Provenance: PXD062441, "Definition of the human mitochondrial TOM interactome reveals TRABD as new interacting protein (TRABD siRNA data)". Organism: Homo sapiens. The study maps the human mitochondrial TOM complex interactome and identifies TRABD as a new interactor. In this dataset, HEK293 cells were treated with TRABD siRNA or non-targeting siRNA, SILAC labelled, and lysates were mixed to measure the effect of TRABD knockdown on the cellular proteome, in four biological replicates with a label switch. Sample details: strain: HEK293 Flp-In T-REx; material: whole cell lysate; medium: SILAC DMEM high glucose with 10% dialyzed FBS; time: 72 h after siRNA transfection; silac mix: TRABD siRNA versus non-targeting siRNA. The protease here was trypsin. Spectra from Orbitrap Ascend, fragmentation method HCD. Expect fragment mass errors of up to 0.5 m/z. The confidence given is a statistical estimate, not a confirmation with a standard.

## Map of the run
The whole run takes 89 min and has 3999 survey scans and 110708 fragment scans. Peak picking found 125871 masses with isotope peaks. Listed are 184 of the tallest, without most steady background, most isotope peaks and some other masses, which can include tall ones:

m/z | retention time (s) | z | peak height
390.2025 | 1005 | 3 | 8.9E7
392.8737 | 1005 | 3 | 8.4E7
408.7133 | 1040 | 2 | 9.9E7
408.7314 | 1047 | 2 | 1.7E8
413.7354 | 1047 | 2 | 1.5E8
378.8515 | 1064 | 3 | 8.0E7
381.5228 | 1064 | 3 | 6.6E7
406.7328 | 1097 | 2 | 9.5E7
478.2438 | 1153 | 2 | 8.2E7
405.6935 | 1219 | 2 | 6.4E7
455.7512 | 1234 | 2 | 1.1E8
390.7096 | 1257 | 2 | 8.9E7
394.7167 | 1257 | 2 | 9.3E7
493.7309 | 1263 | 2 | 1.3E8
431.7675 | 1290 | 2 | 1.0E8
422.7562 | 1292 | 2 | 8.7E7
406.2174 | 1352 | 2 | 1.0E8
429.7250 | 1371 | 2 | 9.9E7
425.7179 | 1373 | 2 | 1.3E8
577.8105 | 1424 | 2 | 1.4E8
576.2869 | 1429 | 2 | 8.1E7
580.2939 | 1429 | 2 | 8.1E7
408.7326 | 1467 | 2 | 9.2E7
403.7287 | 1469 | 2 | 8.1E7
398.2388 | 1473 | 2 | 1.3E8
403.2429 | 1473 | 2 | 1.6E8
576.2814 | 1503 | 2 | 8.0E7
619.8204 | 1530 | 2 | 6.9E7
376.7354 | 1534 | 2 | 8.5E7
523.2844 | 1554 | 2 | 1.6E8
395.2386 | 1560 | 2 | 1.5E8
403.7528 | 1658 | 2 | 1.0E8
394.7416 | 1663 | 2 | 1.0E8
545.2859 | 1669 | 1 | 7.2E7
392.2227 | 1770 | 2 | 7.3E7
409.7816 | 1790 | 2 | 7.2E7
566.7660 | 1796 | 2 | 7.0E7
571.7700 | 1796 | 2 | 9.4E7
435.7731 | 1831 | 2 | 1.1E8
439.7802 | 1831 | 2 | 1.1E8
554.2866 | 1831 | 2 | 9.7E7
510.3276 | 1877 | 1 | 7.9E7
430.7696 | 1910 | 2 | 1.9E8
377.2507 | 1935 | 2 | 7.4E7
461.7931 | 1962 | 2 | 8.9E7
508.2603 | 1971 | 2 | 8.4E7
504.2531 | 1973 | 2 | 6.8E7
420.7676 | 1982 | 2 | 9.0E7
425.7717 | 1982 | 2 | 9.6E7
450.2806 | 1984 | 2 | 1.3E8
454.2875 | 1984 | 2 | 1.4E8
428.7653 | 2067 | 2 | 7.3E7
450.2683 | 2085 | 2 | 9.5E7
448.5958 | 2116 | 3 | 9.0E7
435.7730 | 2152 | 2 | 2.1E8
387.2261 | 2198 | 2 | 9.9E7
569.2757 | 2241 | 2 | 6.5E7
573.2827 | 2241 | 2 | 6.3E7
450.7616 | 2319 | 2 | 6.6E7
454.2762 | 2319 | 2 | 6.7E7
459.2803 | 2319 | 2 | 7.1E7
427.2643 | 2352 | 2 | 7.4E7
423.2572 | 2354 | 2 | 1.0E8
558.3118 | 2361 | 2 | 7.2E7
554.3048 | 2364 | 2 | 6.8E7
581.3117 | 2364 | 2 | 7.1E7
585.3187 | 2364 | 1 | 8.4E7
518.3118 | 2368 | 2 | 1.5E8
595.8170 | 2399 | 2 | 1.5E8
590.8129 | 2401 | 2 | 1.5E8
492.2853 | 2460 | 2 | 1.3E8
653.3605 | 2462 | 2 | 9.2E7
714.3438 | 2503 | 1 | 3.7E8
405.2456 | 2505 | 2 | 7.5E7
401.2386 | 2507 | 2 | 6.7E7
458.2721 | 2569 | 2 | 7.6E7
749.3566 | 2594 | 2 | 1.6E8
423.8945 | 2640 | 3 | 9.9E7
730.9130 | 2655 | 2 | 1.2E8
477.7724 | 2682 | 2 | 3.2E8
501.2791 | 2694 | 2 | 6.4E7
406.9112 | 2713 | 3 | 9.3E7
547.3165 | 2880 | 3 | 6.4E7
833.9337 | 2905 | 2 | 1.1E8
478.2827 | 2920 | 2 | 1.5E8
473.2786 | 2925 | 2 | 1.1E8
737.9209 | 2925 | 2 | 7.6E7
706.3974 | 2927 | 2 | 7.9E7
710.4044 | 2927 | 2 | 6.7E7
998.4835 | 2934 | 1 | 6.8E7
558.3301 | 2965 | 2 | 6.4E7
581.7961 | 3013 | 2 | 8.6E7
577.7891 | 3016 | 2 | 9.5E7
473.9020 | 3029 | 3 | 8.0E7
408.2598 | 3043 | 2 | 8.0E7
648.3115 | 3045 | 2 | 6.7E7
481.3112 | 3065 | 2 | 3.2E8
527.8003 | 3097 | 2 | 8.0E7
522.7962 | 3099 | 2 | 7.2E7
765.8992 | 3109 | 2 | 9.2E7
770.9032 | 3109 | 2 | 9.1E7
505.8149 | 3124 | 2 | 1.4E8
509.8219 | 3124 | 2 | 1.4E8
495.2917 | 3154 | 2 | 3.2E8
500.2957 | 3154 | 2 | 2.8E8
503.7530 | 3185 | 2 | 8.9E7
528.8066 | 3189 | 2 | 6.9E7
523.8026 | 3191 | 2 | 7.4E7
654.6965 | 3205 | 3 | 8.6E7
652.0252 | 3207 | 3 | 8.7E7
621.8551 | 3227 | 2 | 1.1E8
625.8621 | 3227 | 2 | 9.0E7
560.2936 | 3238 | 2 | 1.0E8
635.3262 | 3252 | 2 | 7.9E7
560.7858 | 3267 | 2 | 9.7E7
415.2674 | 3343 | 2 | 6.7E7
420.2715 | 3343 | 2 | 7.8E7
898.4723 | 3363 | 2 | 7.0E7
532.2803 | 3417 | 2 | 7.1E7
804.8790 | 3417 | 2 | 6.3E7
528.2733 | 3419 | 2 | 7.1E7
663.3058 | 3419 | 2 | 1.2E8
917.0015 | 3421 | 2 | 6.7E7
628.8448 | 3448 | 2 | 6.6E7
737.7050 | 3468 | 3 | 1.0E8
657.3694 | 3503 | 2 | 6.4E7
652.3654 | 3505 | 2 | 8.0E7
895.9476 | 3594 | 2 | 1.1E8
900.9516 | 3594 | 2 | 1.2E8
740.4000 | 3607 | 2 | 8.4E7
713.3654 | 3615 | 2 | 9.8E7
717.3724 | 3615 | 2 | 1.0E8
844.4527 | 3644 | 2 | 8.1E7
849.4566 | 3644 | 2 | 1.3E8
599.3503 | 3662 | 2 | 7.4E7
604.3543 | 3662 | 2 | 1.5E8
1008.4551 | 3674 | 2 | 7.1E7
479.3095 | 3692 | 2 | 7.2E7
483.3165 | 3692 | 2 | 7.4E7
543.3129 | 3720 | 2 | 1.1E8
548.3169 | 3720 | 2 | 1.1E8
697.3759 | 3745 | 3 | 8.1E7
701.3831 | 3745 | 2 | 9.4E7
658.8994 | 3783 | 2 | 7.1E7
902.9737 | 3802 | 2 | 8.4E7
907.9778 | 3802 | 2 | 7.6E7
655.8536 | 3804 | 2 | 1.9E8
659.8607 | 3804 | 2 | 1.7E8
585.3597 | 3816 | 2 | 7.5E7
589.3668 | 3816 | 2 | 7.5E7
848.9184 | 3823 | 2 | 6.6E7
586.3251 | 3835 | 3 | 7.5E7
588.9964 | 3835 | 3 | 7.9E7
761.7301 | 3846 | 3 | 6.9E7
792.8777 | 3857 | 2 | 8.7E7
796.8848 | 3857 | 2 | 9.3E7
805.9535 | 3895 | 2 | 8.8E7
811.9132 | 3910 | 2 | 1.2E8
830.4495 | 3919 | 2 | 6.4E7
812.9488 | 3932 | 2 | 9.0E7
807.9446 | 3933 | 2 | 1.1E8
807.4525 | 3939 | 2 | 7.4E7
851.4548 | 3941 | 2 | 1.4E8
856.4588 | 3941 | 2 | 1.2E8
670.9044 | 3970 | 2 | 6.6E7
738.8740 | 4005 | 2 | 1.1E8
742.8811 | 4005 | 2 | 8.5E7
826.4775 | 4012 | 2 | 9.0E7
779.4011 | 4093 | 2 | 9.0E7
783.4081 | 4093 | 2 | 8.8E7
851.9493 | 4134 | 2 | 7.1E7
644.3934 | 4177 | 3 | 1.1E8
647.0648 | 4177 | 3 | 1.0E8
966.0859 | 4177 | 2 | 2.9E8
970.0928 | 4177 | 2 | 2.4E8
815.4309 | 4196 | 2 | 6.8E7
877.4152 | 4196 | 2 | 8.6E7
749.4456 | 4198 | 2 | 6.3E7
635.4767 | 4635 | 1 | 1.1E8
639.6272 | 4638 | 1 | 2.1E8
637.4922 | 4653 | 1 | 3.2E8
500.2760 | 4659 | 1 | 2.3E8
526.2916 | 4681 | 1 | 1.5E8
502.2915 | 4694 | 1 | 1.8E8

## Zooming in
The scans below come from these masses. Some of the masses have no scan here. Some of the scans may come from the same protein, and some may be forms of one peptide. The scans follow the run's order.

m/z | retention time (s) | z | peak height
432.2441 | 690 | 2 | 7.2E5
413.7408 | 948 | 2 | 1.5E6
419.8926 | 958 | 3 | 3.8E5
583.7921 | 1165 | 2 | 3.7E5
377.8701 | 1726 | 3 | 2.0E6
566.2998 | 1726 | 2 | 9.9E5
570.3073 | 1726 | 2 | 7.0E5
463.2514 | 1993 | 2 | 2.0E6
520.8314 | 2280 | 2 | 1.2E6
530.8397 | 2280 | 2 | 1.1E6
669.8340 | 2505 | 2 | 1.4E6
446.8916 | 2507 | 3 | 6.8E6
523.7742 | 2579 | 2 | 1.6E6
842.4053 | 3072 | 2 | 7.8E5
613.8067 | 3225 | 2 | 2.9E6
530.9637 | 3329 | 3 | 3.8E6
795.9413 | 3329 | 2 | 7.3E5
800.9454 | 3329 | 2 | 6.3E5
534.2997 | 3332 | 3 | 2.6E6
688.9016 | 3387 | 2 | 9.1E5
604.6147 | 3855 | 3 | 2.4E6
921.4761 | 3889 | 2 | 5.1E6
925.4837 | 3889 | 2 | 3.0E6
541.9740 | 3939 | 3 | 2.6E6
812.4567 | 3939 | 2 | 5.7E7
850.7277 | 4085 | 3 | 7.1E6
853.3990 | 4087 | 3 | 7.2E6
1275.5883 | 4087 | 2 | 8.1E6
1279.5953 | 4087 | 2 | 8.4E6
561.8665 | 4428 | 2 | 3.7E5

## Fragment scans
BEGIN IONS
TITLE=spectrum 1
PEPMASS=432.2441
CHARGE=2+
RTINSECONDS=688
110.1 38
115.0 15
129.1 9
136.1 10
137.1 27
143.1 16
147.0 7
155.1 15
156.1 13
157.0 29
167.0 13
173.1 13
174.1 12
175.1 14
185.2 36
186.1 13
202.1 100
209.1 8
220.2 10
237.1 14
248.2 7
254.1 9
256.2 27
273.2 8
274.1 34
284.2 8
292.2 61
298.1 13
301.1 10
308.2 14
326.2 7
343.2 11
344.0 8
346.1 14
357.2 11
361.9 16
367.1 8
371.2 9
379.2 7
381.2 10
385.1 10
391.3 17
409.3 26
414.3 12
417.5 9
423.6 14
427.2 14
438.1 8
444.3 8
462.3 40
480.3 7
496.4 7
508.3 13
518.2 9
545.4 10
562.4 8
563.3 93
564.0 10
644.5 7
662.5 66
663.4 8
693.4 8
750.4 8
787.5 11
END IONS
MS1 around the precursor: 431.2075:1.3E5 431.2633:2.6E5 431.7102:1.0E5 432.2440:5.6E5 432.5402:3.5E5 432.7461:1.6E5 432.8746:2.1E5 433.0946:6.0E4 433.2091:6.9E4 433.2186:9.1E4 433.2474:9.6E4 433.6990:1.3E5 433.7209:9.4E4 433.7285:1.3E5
Peptide candidates:
#1 SNVTAVHK[+8.0142], very strong
Source protein: Isocitrate dehydrogenase [NAD] subunit alpha, mitochondrial (IDH3A, P50213)
Labelled peaks: b2 (202.1), y5 (563.3), y6 (662.5), y2 (292.2), y4 (462.3), Imm-H (110.1), b2-17 (185.2), y2-18 (274.1), y1-18 (137.1), y3 (391.3), y1 (155.1), y5-18 (545.4), b3 (301.1), b3-17 (284.2), y6 M+1 (663.4), y6-18 (644.5)

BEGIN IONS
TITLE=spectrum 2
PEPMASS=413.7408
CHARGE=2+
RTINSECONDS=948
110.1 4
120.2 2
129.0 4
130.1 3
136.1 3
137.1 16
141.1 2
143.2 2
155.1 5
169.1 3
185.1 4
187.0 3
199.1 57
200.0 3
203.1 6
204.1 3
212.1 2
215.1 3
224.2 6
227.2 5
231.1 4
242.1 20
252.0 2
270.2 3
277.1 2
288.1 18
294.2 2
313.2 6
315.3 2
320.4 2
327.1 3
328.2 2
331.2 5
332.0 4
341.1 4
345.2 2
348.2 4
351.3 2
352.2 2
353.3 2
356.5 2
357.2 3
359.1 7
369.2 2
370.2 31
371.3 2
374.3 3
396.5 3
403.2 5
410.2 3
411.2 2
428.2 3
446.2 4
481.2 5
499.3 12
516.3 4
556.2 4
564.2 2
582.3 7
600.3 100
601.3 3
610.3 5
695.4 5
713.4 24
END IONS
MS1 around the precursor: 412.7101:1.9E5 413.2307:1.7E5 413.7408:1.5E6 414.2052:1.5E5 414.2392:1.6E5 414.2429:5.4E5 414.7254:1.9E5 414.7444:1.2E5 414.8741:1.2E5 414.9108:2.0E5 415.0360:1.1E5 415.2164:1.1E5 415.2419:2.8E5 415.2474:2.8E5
Peptide candidates:
#1 LITEGASK[+8.0142], very strong
Source protein: Isocitrate dehydrogenase [NAD] subunit alpha, mitochondrial (IDH3A, P50213)
Labelled peaks: y6 (600.3), a2 (199.1), y4 (370.2), y7 (713.4), y2 (242.1), y1-18 (137.1), y5 (499.3), y6-18 (582.3), y2-18 (224.2), y3 (313.2), b2 (227.2), y1 (155.1), y7-18 (695.4), y6 M+1 (601.3), y4 M+1 (371.3)

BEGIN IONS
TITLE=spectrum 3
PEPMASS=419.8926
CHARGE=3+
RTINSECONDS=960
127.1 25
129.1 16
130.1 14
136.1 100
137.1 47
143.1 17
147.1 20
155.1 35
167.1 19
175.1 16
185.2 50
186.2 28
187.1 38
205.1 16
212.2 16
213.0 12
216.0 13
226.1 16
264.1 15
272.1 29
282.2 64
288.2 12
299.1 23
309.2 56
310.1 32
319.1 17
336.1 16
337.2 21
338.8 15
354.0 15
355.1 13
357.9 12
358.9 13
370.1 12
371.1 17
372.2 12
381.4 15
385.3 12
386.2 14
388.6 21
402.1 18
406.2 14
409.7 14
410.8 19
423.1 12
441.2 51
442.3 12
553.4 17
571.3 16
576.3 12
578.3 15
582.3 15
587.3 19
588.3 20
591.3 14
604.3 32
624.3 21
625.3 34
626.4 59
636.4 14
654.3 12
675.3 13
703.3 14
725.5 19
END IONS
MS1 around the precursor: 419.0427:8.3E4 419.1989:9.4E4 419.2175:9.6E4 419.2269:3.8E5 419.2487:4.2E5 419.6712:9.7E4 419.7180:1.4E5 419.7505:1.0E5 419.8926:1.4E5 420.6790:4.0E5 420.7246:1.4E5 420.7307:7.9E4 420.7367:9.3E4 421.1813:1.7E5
Peptide candidates:
#1 K[+8.0142]LSSETYSQAK[+8.0142], very strong
Source protein: RNA cytosine C(5)-methyltransferase NSUN2 (NSUN2, Q08J23)
Labelled peaks: Imm-Y (136.1), a3 (309.2), y4 (441.2), y1 (155.1), y5 (604.3), b3 (337.2), b5 (553.4), y2 (226.1), y3 (354.0), b6 (654.3), y4 M+1 (442.3)

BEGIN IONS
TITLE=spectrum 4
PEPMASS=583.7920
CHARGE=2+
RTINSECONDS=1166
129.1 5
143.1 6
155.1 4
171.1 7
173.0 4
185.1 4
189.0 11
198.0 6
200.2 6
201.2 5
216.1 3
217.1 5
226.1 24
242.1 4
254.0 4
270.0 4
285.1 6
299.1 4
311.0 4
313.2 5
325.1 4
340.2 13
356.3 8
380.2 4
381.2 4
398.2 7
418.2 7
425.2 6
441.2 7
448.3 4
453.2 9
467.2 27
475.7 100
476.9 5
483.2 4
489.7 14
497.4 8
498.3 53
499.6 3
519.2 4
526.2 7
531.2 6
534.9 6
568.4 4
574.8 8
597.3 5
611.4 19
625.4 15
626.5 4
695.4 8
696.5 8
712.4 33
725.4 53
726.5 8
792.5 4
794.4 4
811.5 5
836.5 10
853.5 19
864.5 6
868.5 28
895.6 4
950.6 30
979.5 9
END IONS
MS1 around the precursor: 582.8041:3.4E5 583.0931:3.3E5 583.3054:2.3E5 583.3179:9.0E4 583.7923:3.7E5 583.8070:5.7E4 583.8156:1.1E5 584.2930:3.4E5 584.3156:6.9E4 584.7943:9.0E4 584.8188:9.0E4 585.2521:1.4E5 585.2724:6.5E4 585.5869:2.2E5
Peptide candidates:
#1 SEPQNLGGAAGR[+10.0083], very strong
Source protein: Ras-related protein Rab-5B (RAB5B, P61020)
Labelled peaks: y10^2 (475.7), y8 (725.4), y6 (498.3), y10 (950.6), y7 (611.4), y9 (853.5), a2 (189.0), y9-17 or b9-18 (836.5), prec-18^2 (574.8), y5 (441.2), b4-17 (425.2), y3 (313.2), b2 (217.1), y1 (185.1), y2 (242.1)

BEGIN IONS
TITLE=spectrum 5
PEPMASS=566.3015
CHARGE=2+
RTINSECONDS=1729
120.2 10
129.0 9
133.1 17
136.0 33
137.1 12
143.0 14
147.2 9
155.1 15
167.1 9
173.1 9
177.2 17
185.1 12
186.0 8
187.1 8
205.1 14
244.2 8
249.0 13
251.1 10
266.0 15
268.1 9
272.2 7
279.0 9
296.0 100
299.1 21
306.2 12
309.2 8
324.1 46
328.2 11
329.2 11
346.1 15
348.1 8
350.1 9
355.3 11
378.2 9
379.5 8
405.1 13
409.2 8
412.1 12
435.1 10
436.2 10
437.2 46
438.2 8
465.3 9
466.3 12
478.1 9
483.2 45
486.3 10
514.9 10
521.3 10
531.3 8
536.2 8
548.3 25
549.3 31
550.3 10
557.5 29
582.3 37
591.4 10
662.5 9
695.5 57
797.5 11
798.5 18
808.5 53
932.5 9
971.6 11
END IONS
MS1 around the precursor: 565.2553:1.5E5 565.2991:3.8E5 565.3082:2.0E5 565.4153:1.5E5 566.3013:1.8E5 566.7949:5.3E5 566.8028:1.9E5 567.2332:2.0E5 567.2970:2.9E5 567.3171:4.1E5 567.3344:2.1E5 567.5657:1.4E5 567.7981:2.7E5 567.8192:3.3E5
Peptide candidates:
#1 C[+57.0215]YLLVHQAK, very strong
Source protein: RNA cytosine C(5)-methyltransferase NSUN2 (NSUN2, Q08J23)
Labelled peaks: a2 (296.0), y6 (695.5), y7 (808.5), b3 (437.2), b2 (324.1), y4 (483.2), y5 (582.3), Imm-Y (136.0), prec-18^2 (557.5), a1 (133.1), y3 (346.1), y4-17 (466.3), y8 (971.6), y3-17 (329.2), y3-18 (328.2), y8^2 (486.3), y1-18 (129.0), y1 (147.2), a3 (409.2), b3 M+1 (438.2)

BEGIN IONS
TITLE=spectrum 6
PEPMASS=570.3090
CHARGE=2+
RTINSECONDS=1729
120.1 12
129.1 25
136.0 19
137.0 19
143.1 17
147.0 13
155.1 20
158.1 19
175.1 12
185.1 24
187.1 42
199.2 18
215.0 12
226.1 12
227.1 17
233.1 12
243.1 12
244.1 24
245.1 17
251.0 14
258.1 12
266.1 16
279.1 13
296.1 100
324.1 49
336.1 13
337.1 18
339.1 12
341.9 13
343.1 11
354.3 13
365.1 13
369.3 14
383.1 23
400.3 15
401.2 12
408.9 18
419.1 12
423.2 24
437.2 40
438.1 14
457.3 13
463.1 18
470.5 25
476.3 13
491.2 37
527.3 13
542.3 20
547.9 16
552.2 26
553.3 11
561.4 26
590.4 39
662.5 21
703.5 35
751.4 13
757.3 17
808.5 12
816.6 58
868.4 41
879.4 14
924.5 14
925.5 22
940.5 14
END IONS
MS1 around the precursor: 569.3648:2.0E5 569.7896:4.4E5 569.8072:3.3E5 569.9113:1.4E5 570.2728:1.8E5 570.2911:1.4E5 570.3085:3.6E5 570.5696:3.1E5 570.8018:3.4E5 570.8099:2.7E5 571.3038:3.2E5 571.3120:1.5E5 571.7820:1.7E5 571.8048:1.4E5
Relative to scan 5, this peptide measures about 8.01 Da heavier. The peaks in common include scan 5's b2 and b3. Shifted by that mass: that scan's y1 to 155.1, y3 to 354.3, y4 to 491.2, y5 to 590.4, y6 to 703.5.
Peptide candidates:
#1 C[+57.0215]YLLVHQAK[+8.0142], very strong
Source protein: RNA cytosine C(5)-methyltransferase NSUN2 (NSUN2, Q08J23)
Labelled peaks: a2 (296.1), y7 (816.6), b2 (324.1), b3 (437.2), y5 (590.4), y4 (491.2), y6 (703.5), prec-18^2 (561.4), y1 (155.1), Imm-Y (136.0), y7^2 (408.9), b3 M+1 (438.1), y3 (354.3), b3-18 (419.1), y2 (226.1)

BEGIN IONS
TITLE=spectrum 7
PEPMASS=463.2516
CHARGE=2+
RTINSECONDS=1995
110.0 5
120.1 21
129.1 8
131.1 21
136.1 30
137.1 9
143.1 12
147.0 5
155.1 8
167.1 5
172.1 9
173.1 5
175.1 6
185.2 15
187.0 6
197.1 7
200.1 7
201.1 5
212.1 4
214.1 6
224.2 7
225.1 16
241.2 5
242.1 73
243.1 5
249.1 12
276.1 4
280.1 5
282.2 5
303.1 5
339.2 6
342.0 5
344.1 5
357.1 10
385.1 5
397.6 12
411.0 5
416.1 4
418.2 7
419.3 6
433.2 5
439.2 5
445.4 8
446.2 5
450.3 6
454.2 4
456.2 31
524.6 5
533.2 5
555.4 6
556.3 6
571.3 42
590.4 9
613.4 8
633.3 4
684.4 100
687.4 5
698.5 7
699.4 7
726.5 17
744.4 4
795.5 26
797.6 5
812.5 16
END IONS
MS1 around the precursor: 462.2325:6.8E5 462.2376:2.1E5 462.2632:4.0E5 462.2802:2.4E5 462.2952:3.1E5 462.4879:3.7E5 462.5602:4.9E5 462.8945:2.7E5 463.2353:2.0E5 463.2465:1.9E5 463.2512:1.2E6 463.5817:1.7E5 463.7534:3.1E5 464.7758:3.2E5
Peptide candidates:
#1 LQIDVDGR[+10.0083], very strong
Source protein: RNA cytosine C(5)-methyltransferase NSUN2 (NSUN2, Q08J23)
Labelled peaks: y6 (684.4), y2 or b2 (242.1), y5 (571.3), y4 (456.2), y7-17 (795.5), b2-17 or y2-17 (225.1), y7 (812.5), y1 (185.2), y3 (357.1), y3-18 (339.2), a2 (214.1), y1-18 (167.1), y4-17 (439.2)

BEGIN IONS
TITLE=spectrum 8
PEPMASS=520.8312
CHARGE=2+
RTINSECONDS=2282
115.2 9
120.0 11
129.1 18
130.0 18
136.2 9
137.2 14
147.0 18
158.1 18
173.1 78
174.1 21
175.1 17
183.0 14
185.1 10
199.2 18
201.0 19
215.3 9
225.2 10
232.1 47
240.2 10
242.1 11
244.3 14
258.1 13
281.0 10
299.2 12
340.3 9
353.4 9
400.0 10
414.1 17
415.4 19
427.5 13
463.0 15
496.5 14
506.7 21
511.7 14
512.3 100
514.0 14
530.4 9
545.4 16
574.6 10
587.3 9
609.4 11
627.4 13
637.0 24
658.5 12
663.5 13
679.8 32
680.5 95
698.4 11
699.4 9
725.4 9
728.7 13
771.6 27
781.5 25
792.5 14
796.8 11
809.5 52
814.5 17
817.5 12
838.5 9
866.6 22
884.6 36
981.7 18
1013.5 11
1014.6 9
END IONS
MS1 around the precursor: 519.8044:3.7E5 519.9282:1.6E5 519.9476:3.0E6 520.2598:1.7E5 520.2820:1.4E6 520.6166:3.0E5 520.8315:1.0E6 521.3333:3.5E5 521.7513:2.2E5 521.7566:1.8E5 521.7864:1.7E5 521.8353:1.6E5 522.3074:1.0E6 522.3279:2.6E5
Peptide candidates:
#1 RIILLAEGR, very strong
Source protein: Adenosylhomocysteinase (AHCY, P23526)
Labelled peaks: b6 (680.5), b7 (809.5), y2 (232.1), y8 (884.6), y7 (771.6), b8 (866.6), y1-17 (158.1), a1 (129.1), y1 (175.1), y5 (545.4), b4 (496.5), b7-17 (792.5), b6-17 (663.5), y6 (658.5), b5 (609.4)

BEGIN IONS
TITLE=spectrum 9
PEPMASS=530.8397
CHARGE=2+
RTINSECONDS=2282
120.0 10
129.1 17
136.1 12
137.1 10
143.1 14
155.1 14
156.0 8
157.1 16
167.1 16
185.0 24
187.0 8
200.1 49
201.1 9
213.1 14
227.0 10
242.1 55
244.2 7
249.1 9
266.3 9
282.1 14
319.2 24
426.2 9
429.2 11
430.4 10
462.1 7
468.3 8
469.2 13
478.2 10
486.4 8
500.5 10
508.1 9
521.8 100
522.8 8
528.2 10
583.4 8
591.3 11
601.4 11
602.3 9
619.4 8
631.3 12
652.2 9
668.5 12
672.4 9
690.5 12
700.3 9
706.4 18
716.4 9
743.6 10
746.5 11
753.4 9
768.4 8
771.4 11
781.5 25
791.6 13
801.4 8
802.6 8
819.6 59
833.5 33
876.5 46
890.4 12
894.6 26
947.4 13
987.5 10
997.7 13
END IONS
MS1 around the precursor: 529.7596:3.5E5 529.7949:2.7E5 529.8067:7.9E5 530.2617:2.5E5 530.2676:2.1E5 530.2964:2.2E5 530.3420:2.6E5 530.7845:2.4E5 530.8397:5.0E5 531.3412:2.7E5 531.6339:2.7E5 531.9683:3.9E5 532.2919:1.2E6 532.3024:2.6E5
Peptide candidates:
#1 R[+10.0083]IILLAEGR[+10.0083], very strong
Source protein: Adenosylhomocysteinase (AHCY, P23526)
Labelled peaks: prec-18^2 (521.8), b7 (819.6), y2 (242.1), b8 (876.5), y8 (894.6), y7 (781.5), y1 (185.0), y1-18 (167.1), a7 (791.6), b6 (690.5), y6 (668.5), b5-18 (601.4), b6-18 (672.4), b7-18 (801.4), b5 (619.4)

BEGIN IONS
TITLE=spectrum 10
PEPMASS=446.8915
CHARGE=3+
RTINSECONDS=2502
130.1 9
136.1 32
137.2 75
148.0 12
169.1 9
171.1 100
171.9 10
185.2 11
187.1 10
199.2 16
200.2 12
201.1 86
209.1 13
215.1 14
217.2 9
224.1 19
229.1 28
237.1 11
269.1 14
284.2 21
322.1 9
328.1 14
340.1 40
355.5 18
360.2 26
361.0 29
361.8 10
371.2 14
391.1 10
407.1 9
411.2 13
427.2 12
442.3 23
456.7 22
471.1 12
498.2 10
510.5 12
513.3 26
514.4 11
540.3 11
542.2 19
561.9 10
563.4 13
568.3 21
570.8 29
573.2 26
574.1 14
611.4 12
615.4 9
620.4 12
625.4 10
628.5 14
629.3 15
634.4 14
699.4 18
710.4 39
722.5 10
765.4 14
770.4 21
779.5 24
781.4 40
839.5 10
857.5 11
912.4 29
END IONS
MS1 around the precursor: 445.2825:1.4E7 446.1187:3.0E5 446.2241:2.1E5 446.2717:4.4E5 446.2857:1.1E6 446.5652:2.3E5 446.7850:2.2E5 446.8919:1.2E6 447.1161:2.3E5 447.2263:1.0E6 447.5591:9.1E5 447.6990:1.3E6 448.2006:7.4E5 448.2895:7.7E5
Peptide candidates:
#1 VVDLMAHMASK[+8.0142]E, very strong
Source protein: Glyceraldehyde-3-phosphate dehydrogenase (GAPDH, P04406)
Labelled peaks: a2 (171.1), y7 (781.4), y6 (710.4), y8 (912.4), y10^2 (570.8), y5 (573.2), y9^2 (513.3), y4 (442.3), y8^2 (456.7), y2 (284.2), b2 (199.2), b6 (629.3), y3 (371.2), y1 (148.0), y11^2 (620.4), b4 (427.2), b5-18 (540.3), y7^2 (391.1)

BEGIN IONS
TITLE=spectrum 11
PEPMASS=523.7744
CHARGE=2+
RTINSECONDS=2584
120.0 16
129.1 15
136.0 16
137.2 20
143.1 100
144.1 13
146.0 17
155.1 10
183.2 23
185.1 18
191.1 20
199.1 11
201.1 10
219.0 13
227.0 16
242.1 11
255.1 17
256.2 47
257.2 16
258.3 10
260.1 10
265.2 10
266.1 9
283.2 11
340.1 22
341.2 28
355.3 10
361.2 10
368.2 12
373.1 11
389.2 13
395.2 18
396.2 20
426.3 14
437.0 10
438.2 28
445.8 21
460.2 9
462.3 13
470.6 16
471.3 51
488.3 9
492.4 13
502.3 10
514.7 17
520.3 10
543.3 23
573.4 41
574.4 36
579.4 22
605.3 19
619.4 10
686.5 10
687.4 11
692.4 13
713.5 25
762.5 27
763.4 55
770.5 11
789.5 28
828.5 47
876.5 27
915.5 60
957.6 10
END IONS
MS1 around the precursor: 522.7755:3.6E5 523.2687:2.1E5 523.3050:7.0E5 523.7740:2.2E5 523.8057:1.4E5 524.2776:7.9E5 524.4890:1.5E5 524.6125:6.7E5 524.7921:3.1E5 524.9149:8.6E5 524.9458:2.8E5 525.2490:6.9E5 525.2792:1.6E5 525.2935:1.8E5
Peptide candidates:
#1 MSDGLFLQK[+8.0142], very strong
Source protein: Isocitrate dehydrogenase [NAD] subunit alpha, mitochondrial (IDH3A, P50213)
Labelled peaks: y8 (915.5), y7 (828.5), y6 (713.5), y4 (543.3), a2 (191.1), y3 (396.2), y1-18 (137.2), prec-18^2 (514.7), Imm-F (120.0), b2 (219.0), y2 (283.2), b4-18 (373.1), b2-18 (201.1), y1 (155.1), y2-18 (265.2)

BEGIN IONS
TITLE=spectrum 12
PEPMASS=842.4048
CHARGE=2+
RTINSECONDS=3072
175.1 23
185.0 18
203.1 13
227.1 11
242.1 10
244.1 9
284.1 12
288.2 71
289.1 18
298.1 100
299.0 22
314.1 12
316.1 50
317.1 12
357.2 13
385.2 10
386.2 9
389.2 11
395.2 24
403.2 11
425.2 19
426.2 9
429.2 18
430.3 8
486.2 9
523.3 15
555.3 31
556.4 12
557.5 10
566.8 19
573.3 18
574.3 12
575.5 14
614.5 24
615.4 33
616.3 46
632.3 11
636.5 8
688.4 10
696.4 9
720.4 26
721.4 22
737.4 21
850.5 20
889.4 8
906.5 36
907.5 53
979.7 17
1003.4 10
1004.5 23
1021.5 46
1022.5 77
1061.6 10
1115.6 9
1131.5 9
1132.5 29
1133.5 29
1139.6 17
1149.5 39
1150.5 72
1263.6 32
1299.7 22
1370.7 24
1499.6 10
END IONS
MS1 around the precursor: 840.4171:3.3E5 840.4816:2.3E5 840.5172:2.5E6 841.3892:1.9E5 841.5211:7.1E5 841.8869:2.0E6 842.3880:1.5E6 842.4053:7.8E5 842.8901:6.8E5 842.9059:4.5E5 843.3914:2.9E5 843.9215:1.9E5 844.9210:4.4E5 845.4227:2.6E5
Peptide candidates:
#1 SPEAC[+57.0215]C[+57.0215]ELTLQPLR[+10.0083], very strong
Source protein: Uroporphyrinogen decarboxylase (UROD, P06132)
Labelled peaks: y2 (298.1), y6-17 (720.4), y3 (395.2), y11 (1370.7), y10 (1299.7), y6 (737.4), y7 (850.5), y1 or b2 (185.0), y9 (1139.6), y8 (979.7), y4 (523.3), a4 (357.2), b3 (314.1), b4 (385.2), y12 or b13 (1499.6), y5 (636.5)

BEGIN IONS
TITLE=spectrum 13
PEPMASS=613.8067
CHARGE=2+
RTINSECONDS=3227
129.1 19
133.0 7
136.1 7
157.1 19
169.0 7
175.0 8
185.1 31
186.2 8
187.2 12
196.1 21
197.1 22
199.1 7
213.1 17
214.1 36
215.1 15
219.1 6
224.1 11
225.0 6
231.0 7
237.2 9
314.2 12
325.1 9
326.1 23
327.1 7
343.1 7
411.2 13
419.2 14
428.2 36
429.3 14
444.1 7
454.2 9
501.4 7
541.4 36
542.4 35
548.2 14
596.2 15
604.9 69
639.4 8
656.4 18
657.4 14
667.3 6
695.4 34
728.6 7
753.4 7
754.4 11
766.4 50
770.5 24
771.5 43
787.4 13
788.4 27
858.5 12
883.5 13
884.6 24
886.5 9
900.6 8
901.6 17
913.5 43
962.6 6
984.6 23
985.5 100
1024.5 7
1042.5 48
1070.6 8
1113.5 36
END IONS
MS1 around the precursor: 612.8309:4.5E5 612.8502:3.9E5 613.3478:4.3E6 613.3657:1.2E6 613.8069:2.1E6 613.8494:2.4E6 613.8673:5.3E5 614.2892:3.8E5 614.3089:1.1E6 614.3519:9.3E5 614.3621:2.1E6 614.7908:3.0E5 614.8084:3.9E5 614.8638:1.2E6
Peptide candidates:
#1 IAEFAFEYAR[+10.0083], very strong
Source protein: Isocitrate dehydrogenase [NAD] subunit alpha, mitochondrial (IDH3A, P50213)
Labelled peaks: prec-18^2 (604.9), y6 (766.4), y8 (1042.5), y7 (913.5), y9 (1113.5), y5 (695.4), y1 or b2 (185.1), a2 (157.1), y4 (548.2), y3 (419.2), b3 (314.2), Imm-Y (136.1)

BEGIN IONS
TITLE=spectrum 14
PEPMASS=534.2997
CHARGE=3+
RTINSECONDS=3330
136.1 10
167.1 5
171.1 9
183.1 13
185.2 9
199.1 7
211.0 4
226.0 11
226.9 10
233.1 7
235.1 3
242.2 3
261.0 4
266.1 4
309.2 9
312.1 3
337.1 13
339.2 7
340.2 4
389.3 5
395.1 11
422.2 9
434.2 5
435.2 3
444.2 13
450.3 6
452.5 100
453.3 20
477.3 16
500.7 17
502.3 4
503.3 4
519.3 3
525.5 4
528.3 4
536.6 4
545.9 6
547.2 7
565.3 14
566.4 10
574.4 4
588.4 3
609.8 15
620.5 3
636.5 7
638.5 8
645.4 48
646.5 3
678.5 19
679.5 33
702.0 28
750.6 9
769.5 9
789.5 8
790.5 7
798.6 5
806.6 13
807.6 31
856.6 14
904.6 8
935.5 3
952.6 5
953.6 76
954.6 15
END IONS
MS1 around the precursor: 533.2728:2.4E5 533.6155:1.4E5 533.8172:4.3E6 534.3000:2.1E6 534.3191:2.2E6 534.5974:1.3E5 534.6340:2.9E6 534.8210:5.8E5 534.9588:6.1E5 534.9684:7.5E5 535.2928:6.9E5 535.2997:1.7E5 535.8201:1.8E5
Peptide candidates:
#1 TPIAAGHPSMNLLLR[+10.0083], very strong
Source protein: Isocitrate dehydrogenase [NAD] subunit alpha, mitochondrial (IDH3A, P50213)
Labelled peaks: y8 (953.6), y12^2 (645.4), y13^2 (702.0), y14^3 (500.7), y8^2 (477.3), y11^2 (609.8), y8 M+1 (954.6), y10-18^2 (565.3), y7 (856.6), a2 (171.1), y6 (769.5), y1 (185.2), y14^2 (750.6), y5 (638.5), b2 (199.1), y9^2 (545.9), y10^2 (574.4), b3 (312.1)

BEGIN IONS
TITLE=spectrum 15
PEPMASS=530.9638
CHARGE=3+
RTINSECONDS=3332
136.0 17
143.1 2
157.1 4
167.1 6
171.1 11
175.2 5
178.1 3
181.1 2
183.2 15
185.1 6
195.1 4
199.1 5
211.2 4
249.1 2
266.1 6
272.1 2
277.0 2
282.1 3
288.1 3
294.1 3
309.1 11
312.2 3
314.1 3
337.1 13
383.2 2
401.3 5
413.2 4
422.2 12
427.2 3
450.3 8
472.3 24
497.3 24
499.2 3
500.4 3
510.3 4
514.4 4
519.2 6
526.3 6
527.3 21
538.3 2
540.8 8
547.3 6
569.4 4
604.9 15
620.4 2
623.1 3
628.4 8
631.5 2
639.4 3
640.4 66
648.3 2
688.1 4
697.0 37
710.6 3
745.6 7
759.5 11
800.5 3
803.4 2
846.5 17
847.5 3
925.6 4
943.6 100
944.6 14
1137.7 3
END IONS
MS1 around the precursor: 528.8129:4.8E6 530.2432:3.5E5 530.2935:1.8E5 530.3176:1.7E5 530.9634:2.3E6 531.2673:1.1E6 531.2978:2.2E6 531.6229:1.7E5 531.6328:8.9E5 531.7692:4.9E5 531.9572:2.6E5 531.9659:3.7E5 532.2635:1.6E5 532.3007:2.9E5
Relative to scan 14, this peptide measures about 10.01 Da lighter. The peaks in common include that scan's b2 and b3. Shifted by that mass: scan 14's y1 to 175.2, y5 to 628.4, y6 to 759.5, y7 to 846.5, y8 to 943.6.
Peptide candidates:
#1 TPIAAGHPSMNLLLR, very strong
Source protein: Isocitrate dehydrogenase [NAD] subunit alpha, mitochondrial (IDH3A, P50213)
Labelled peaks: y8 (943.6), y12^2 (640.4), y13^2 (697.0), y14^3 or y4-17 (497.3), y8^2 (472.3), y7 (846.5), y11^2 (604.9), y8 M+1 (944.6), y6 (759.5), a2 (171.1), y5 (628.4), y9^2 (540.8), y3 (401.3), y1 (175.2), b2 (199.1), y8-18 (925.6), y4 (514.4), y10^2 (569.4), y1-18 (157.1), b3 (312.2), y2 (288.1), y7 M+1 (847.5), y10 (1137.7), b4 (383.2), b7 (648.3)

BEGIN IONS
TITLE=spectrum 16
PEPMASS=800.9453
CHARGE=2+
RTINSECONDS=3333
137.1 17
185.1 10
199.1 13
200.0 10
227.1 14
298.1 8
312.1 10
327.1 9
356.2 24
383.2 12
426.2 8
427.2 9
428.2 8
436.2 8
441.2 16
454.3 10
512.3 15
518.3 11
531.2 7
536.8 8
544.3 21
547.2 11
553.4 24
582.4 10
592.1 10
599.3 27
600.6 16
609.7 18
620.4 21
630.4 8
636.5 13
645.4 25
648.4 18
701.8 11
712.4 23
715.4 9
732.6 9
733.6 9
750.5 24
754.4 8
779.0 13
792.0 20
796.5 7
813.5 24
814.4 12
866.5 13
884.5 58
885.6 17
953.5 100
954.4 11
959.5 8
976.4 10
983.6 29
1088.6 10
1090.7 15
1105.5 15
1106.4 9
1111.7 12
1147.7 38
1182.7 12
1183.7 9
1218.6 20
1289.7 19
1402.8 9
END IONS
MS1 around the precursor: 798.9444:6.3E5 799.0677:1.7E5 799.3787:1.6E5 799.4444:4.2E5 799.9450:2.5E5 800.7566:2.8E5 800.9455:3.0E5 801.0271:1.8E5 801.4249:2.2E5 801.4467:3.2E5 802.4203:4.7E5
Same neutral mass as scan 14, at another charge and at about the same time. The peaks in common include that scan's b2, b3, y1, y8, y12^2, y13^2 and y14^2.
Peptide candidates:
#1 TPIAAGHPSMNLLLR[+10.0083], very strong
Source protein: Isocitrate dehydrogenase [NAD] subunit alpha, mitochondrial (IDH3A, P50213)
Labelled peaks: y8 (953.5), y10 (1147.7), y12^2 (645.4), y14^2 (750.5), y5-18 or a7 (620.4), prec-18^2 (792.0), y11 (1218.6), y12 (1289.7), b7 (648.4), y9 (1090.7), b2 (199.1), b4 (383.2), y13^2 (701.8), y8 M+1 (954.4), y1 (185.1), b5 (454.3), b3 (312.1), y13 (1402.8), b7-18 (630.4), y9-18^2 (536.8), b5-18 (436.2), a5 (426.2), y2 (298.1)

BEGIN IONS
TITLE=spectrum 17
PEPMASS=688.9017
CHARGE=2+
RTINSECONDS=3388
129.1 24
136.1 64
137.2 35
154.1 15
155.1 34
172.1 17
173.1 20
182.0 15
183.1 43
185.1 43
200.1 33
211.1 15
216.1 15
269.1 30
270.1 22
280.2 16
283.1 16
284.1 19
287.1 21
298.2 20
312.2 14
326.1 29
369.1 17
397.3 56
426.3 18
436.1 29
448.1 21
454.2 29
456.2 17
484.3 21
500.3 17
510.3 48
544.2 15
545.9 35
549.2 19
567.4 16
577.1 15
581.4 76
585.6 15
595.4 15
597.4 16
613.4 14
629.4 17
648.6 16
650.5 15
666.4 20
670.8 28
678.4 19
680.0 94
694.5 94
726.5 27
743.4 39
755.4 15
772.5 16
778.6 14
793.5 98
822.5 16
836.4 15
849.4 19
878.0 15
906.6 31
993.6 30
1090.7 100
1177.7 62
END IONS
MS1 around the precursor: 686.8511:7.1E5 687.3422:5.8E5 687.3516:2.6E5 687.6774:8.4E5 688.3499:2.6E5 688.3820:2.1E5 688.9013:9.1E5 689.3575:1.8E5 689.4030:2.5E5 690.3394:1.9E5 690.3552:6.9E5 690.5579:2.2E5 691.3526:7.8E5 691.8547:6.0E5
Peptide candidates:
#1 QASPSIVIALAGNK[+8.0142], very strong
Source protein: Ras-related protein Rab-5B (RAB5B, P61020)
Labelled peaks: y11 (1090.7), y8 (793.5), prec-18^2 (680.0), y7 (694.5), y6 (581.4), y12 (1177.7), y4 (397.3), y5 (510.3), b2-17 (183.1), y11^2 (545.9), y1 (155.1), b2 (200.1), y9 (906.6), y2 (269.1), y10 (993.6), b5-17 (454.2), y3 (326.1), b3 (287.1), b7-17 (666.4), b9-18 (849.4), a2 (172.1), b6-17 (567.4), b2-18 (182.0), b8-18 (778.6)

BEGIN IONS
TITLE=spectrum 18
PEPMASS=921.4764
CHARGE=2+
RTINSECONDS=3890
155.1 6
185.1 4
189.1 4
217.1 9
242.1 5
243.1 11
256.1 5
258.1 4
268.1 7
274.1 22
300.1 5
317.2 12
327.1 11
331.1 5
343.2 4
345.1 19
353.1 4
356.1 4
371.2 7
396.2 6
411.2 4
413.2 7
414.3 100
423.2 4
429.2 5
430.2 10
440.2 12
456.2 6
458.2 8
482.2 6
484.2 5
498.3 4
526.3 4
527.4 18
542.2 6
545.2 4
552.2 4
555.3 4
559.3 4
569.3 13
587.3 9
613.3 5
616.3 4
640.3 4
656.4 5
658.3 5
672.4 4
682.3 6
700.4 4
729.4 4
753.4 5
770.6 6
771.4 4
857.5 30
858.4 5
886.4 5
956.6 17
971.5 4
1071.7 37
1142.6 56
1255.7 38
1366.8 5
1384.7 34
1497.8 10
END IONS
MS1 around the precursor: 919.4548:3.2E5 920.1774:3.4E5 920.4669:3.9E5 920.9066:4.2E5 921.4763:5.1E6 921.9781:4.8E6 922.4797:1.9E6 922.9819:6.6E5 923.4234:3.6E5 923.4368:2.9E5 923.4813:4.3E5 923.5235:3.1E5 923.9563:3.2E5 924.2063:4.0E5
Peptide candidates:
#1 SEGALELADVSNELPGLK, very strong
Source protein: RNA cytosine C(5)-methyltransferase NSUN2 (NSUN2, Q08J23)
Labelled peaks: y4 (414.3), y11 (1142.6), y12 (1255.7), y10 (1071.7), y13 (1384.7), y8 (857.5), b3 (274.1), b4 (345.1), y5 (527.4), y9 (956.6), b6-18 (569.3), b5-18 (440.2), y3 or a4 (317.2), b4-18 (327.1), y2-17 (243.1), a5 (430.2), y14 (1497.8), b2 (217.1), b6 (587.3), b5 (458.2), b7-18 (682.3), y7 (770.6), y4-18 (396.2), y2-18 (242.1), y6 (656.4), b9 (886.4), y13-18 (1366.8), b3-18 (256.1), y3-17 (300.1), b7 (700.4), a6 (559.3), a2 (189.1), b8 (771.4), a7 (672.4)

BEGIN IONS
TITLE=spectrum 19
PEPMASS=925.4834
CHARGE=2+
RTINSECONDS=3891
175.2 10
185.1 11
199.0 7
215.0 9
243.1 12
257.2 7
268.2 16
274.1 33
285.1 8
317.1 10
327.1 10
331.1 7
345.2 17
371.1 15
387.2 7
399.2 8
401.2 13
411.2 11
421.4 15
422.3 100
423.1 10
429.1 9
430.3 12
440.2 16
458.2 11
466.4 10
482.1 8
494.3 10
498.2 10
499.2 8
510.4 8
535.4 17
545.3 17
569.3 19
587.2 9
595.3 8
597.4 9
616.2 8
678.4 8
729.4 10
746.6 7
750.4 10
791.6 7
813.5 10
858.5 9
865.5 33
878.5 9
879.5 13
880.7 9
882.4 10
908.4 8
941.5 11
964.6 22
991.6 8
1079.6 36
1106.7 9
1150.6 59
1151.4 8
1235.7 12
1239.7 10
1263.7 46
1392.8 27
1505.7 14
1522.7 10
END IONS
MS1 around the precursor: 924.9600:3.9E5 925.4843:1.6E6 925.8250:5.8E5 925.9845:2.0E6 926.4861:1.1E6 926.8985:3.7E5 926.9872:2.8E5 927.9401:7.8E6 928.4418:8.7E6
Relative to scan 18, the neutral mass is about 8.01 Da heavier. Recurring here: scan 18's b3, b4, b5 and b6. Shifted by that mass: scan 18's y4 to 422.3, y5 to 535.4, y8 to 865.5, y9 to 964.6, y10 to 1079.6.
Peptide candidates:
#1 SEGALELADVSNELPGLK[+8.0142], very strong
Source protein: RNA cytosine C(5)-methyltransferase NSUN2 (NSUN2, Q08J23)
Labelled peaks: y4 (422.3), y11 (1150.6), y12 (1263.7), y10 (1079.6), y8 (865.5), b3 (274.1), y13 (1392.8), y9 (964.6), b6-18 (569.3), b4 (345.2), y5 (535.4), y2 (268.2), b5-18 (440.2), y14 (1505.7), a5 (430.3), b5 (458.2), b4-18 (327.1), a4 (317.1), y4 M+1 (423.1), b6 (587.2), b2-18 (199.0)

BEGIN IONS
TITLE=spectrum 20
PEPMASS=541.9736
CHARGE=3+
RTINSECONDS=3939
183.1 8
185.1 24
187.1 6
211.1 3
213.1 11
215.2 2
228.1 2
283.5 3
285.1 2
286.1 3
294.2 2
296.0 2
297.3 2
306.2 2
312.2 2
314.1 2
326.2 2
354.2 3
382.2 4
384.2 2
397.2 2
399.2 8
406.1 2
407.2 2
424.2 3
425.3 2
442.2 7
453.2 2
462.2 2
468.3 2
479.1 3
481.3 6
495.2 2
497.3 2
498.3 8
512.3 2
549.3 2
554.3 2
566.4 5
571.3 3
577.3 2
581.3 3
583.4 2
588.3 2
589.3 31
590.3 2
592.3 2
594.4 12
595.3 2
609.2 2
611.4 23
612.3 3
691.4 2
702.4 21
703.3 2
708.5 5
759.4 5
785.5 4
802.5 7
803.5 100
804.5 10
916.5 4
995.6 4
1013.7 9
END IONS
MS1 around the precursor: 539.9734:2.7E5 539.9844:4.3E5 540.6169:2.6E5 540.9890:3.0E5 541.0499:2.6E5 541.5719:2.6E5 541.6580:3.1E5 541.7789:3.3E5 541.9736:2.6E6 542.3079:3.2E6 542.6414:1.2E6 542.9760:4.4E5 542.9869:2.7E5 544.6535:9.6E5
Peptide candidates:
#1 LVINGNPITIFQER[+10.0083], very strong
Source protein: Glyceraldehyde-3-phosphate dehydrogenase (GAPDH, P04406)
Labelled peaks: y6 (803.5), y4 (589.3), y1 (185.1), b6 (611.4), y5 (702.4), b6-17 (594.4), b2 (213.1), y6 M+1 (804.5), y8 (1013.7), y3 (442.2), b7 (708.5), y7 (916.5), y6-18 (785.5), b6 M+1 (612.3), y4-18 (571.3), y3-18 (424.2), b7-17 (691.4), b5 (497.3), b6-17 M+1 (595.3), y4 M+1 (590.3), y5 M+1 (703.3), b3 (326.2)

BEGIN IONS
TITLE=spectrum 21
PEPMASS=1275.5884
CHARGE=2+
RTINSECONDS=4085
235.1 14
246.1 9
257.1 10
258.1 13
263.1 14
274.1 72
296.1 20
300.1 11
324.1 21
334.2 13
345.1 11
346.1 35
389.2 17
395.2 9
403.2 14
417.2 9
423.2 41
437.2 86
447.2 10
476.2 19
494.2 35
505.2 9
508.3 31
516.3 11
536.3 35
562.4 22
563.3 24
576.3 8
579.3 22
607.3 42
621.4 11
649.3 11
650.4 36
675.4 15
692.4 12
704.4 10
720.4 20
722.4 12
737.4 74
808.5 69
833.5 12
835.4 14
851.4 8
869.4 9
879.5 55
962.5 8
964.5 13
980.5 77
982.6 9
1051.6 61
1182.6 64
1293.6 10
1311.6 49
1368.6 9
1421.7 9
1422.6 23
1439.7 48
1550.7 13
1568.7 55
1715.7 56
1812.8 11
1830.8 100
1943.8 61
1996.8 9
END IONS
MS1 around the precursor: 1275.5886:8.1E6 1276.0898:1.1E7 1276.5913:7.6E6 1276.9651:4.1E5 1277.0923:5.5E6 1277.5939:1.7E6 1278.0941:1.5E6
Peptide candidates:
#1 LC[+57.0215]YVALDFEQEMATAASSSSLEK, very strong
Source protein: Actin, cytoplasmic 2 (ACTG1, P63261) (or a close relative)
Labelled peaks: y17 (1830.8), b3 (437.2), y10 (980.5), y7 (737.4), b2 (274.1), y8 (808.5), y12 (1182.6), y18 (1943.8), y11 (1051.6), y16 (1715.7), y9 (879.5), y15 (1568.7), y13 (1311.6), y14 (1439.7), b5 (607.3), y6 (650.4), b4 (536.3), a4 (508.3), y5 (563.3), y14-17 (1422.6), a5 (579.3), b6 (720.4), y4 (476.2), y3 (389.2), b7 (835.4), y2-18 (258.1), y15-18 (1550.7), b8-18 (964.5), a6 (692.4), y17-18 (1812.8), y13-18 (1293.6), b2-17 (257.1), y14-18 (1421.7), a2 (246.1), b11 (1368.6), b8 (982.6), y10-18 (962.5)

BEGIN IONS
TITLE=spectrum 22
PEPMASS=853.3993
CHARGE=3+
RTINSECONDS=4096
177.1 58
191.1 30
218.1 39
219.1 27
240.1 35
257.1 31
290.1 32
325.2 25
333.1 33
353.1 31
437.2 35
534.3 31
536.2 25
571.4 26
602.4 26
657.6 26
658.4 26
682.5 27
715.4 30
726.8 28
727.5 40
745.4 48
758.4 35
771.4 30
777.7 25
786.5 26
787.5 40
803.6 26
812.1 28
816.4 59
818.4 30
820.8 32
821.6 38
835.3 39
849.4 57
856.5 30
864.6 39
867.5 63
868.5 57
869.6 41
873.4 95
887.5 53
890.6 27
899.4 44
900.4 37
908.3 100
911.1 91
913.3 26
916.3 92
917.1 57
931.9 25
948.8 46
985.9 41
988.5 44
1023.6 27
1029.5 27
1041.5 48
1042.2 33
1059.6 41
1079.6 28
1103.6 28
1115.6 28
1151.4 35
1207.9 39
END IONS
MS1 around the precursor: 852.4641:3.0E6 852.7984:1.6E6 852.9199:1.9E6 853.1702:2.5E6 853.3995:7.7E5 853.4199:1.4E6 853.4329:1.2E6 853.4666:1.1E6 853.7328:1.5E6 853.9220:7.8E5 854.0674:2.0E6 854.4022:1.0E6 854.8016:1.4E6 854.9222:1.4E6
Compared with scan 21, the neutral mass is about 8.01 Da heavier. Shared peaks include scan 21's b3, b4 and b7. Moved by the same mass: scan 21's y5 to 571.4, y6 to 658.4, y7 to 745.4, y8 to 816.4, y9 to 887.5.
Peptide candidates:
#1 LC[+57.0215]YVALDFEQEMATAASSSSLEK[+8.0142], strong
Source protein: Actin, cytoplasmic 2 (ACTG1, P63261) (or a close relative)
Labelled peaks: y8 (816.4), y9 (887.5), y7 (745.4), y10 (988.5), y11 (1059.6), b7 (835.3), b3 (437.2), b7-17 (818.4), y6 (658.4), y5 (571.4), b4 (536.2)

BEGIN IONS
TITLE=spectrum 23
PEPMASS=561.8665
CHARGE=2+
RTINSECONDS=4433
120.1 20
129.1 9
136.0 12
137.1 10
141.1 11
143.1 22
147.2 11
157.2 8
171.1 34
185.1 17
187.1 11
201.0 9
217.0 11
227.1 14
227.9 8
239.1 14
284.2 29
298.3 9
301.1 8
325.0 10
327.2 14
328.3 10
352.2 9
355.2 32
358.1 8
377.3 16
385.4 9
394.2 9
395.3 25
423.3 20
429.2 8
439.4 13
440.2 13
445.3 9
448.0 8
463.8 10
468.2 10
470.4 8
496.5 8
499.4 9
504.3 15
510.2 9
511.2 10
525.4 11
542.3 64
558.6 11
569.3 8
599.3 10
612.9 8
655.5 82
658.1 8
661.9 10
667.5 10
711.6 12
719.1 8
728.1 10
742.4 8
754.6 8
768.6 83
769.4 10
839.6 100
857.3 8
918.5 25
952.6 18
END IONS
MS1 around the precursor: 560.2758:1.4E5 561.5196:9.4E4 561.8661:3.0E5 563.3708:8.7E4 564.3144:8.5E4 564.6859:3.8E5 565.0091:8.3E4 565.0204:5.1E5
Peptide candidates:
#1 GLLALLFPLR[+10.0083], very strong
Source protein: Myotubularin-related protein 5 (SBF1, O95248)
Labelled peaks: y7 (839.6), y6 (768.6), y5 (655.5), y4 (542.3), b2 (171.1), b4 (355.2), b3 (284.2), y3 (395.3), a2 (143.1), Imm-F (120.1), y8 (952.6), y1 (185.1), y3-18 (377.3), a4 (327.2), y6 M+1 (769.4), y2 (298.3)

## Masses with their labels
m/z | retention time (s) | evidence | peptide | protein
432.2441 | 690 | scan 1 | SNVTAVHK[+8.0142] | IDH3A
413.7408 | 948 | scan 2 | LITEGASK[+8.0142] | IDH3A
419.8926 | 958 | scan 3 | K[+8.0142]LSSETYSQAK[+8.0142] | NSUN2
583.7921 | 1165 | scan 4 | SEPQNLGGAAGR[+10.0083] | RAB5B
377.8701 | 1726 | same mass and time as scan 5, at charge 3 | C[+57.0215]YLLVHQAK | NSUN2
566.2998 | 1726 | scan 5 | C[+57.0215]YLLVHQAK | NSUN2
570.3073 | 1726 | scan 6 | C[+57.0215]YLLVHQAK[+8.0142] | NSUN2
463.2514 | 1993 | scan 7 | LQIDVDGR[+10.0083] | NSUN2
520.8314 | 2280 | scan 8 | RIILLAEGR | AHCY
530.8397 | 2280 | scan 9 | R[+10.0083]IILLAEGR[+10.0083] | AHCY
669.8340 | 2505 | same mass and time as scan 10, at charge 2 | VVDLMAHMASK[+8.0142]E | GAPDH
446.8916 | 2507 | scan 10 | VVDLMAHMASK[+8.0142]E | GAPDH
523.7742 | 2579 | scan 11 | MSDGLFLQK[+8.0142] | IDH3A
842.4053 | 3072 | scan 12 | SPEAC[+57.0215]C[+57.0215]ELTLQPLR[+10.0083] | UROD
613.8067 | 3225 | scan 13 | IAEFAFEYAR[+10.0083] | IDH3A
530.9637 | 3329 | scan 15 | TPIAAGHPSMNLLLR | IDH3A
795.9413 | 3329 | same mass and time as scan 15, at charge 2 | TPIAAGHPSMNLLLR | IDH3A
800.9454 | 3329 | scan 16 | TPIAAGHPSMNLLLR[+10.0083] | IDH3A
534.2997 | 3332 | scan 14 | TPIAAGHPSMNLLLR[+10.0083] | IDH3A
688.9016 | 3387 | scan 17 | QASPSIVIALAGNK[+8.0142] | RAB5B
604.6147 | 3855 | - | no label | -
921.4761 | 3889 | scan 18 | SEGALELADVSNELPGLK | NSUN2
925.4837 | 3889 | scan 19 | SEGALELADVSNELPGLK[+8.0142] | NSUN2
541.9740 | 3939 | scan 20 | LVINGNPITIFQER[+10.0083] | GAPDH
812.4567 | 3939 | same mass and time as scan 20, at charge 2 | LVINGNPITIFQER[+10.0083] | GAPDH
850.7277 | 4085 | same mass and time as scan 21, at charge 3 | LC[+57.0215]YVALDFEQEMATAASSSSLEK | ACTG1 (or a close relative)
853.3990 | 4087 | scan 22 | LC[+57.0215]YVALDFEQEMATAASSSSLEK[+8.0142] | ACTG1 (or a close relative)
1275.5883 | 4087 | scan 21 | LC[+57.0215]YVALDFEQEMATAASSSSLEK | ACTG1 (or a close relative)
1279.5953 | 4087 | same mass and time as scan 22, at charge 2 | LC[+57.0215]YVALDFEQEMATAASSSSLEK[+8.0142] | ACTG1 (or a close relative)
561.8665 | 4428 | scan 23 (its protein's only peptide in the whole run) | GLLALLFPLR[+10.0083] | SBF1 (rests on one peptide)

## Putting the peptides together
- Scans 1, 2, 11, 13, 14, 15 and 16: 5 peptides of Isocitrate dehydrogenase [NAD] subunit alpha, mitochondrial (IDH3A, P50213). These scans cover residues 101-115, 170-177, 179-188, 193-200 and 206-214 of its 366 residues.
- Scans 3, 5, 6, 7, 18 and 19: 4 peptides of RNA cytosine C(5)-methyltransferase NSUN2 (NSUN2, Q08J23). These scans cover residues 221-229, 249-256, 339-356 and 640-650 of its 767 residues.
- Scans 4 and 17: 2 peptides of Ras-related protein Rab-5B (RAB5B, P61020). These scans cover residues 121-134 and 184-195 of its 215 residues.
- Scans 10 and 20: 2 peptides of Glyceraldehyde-3-phosphate dehydrogenase (GAPDH, P04406). These scans cover residues 67-80 and 324-335 of its 335 residues.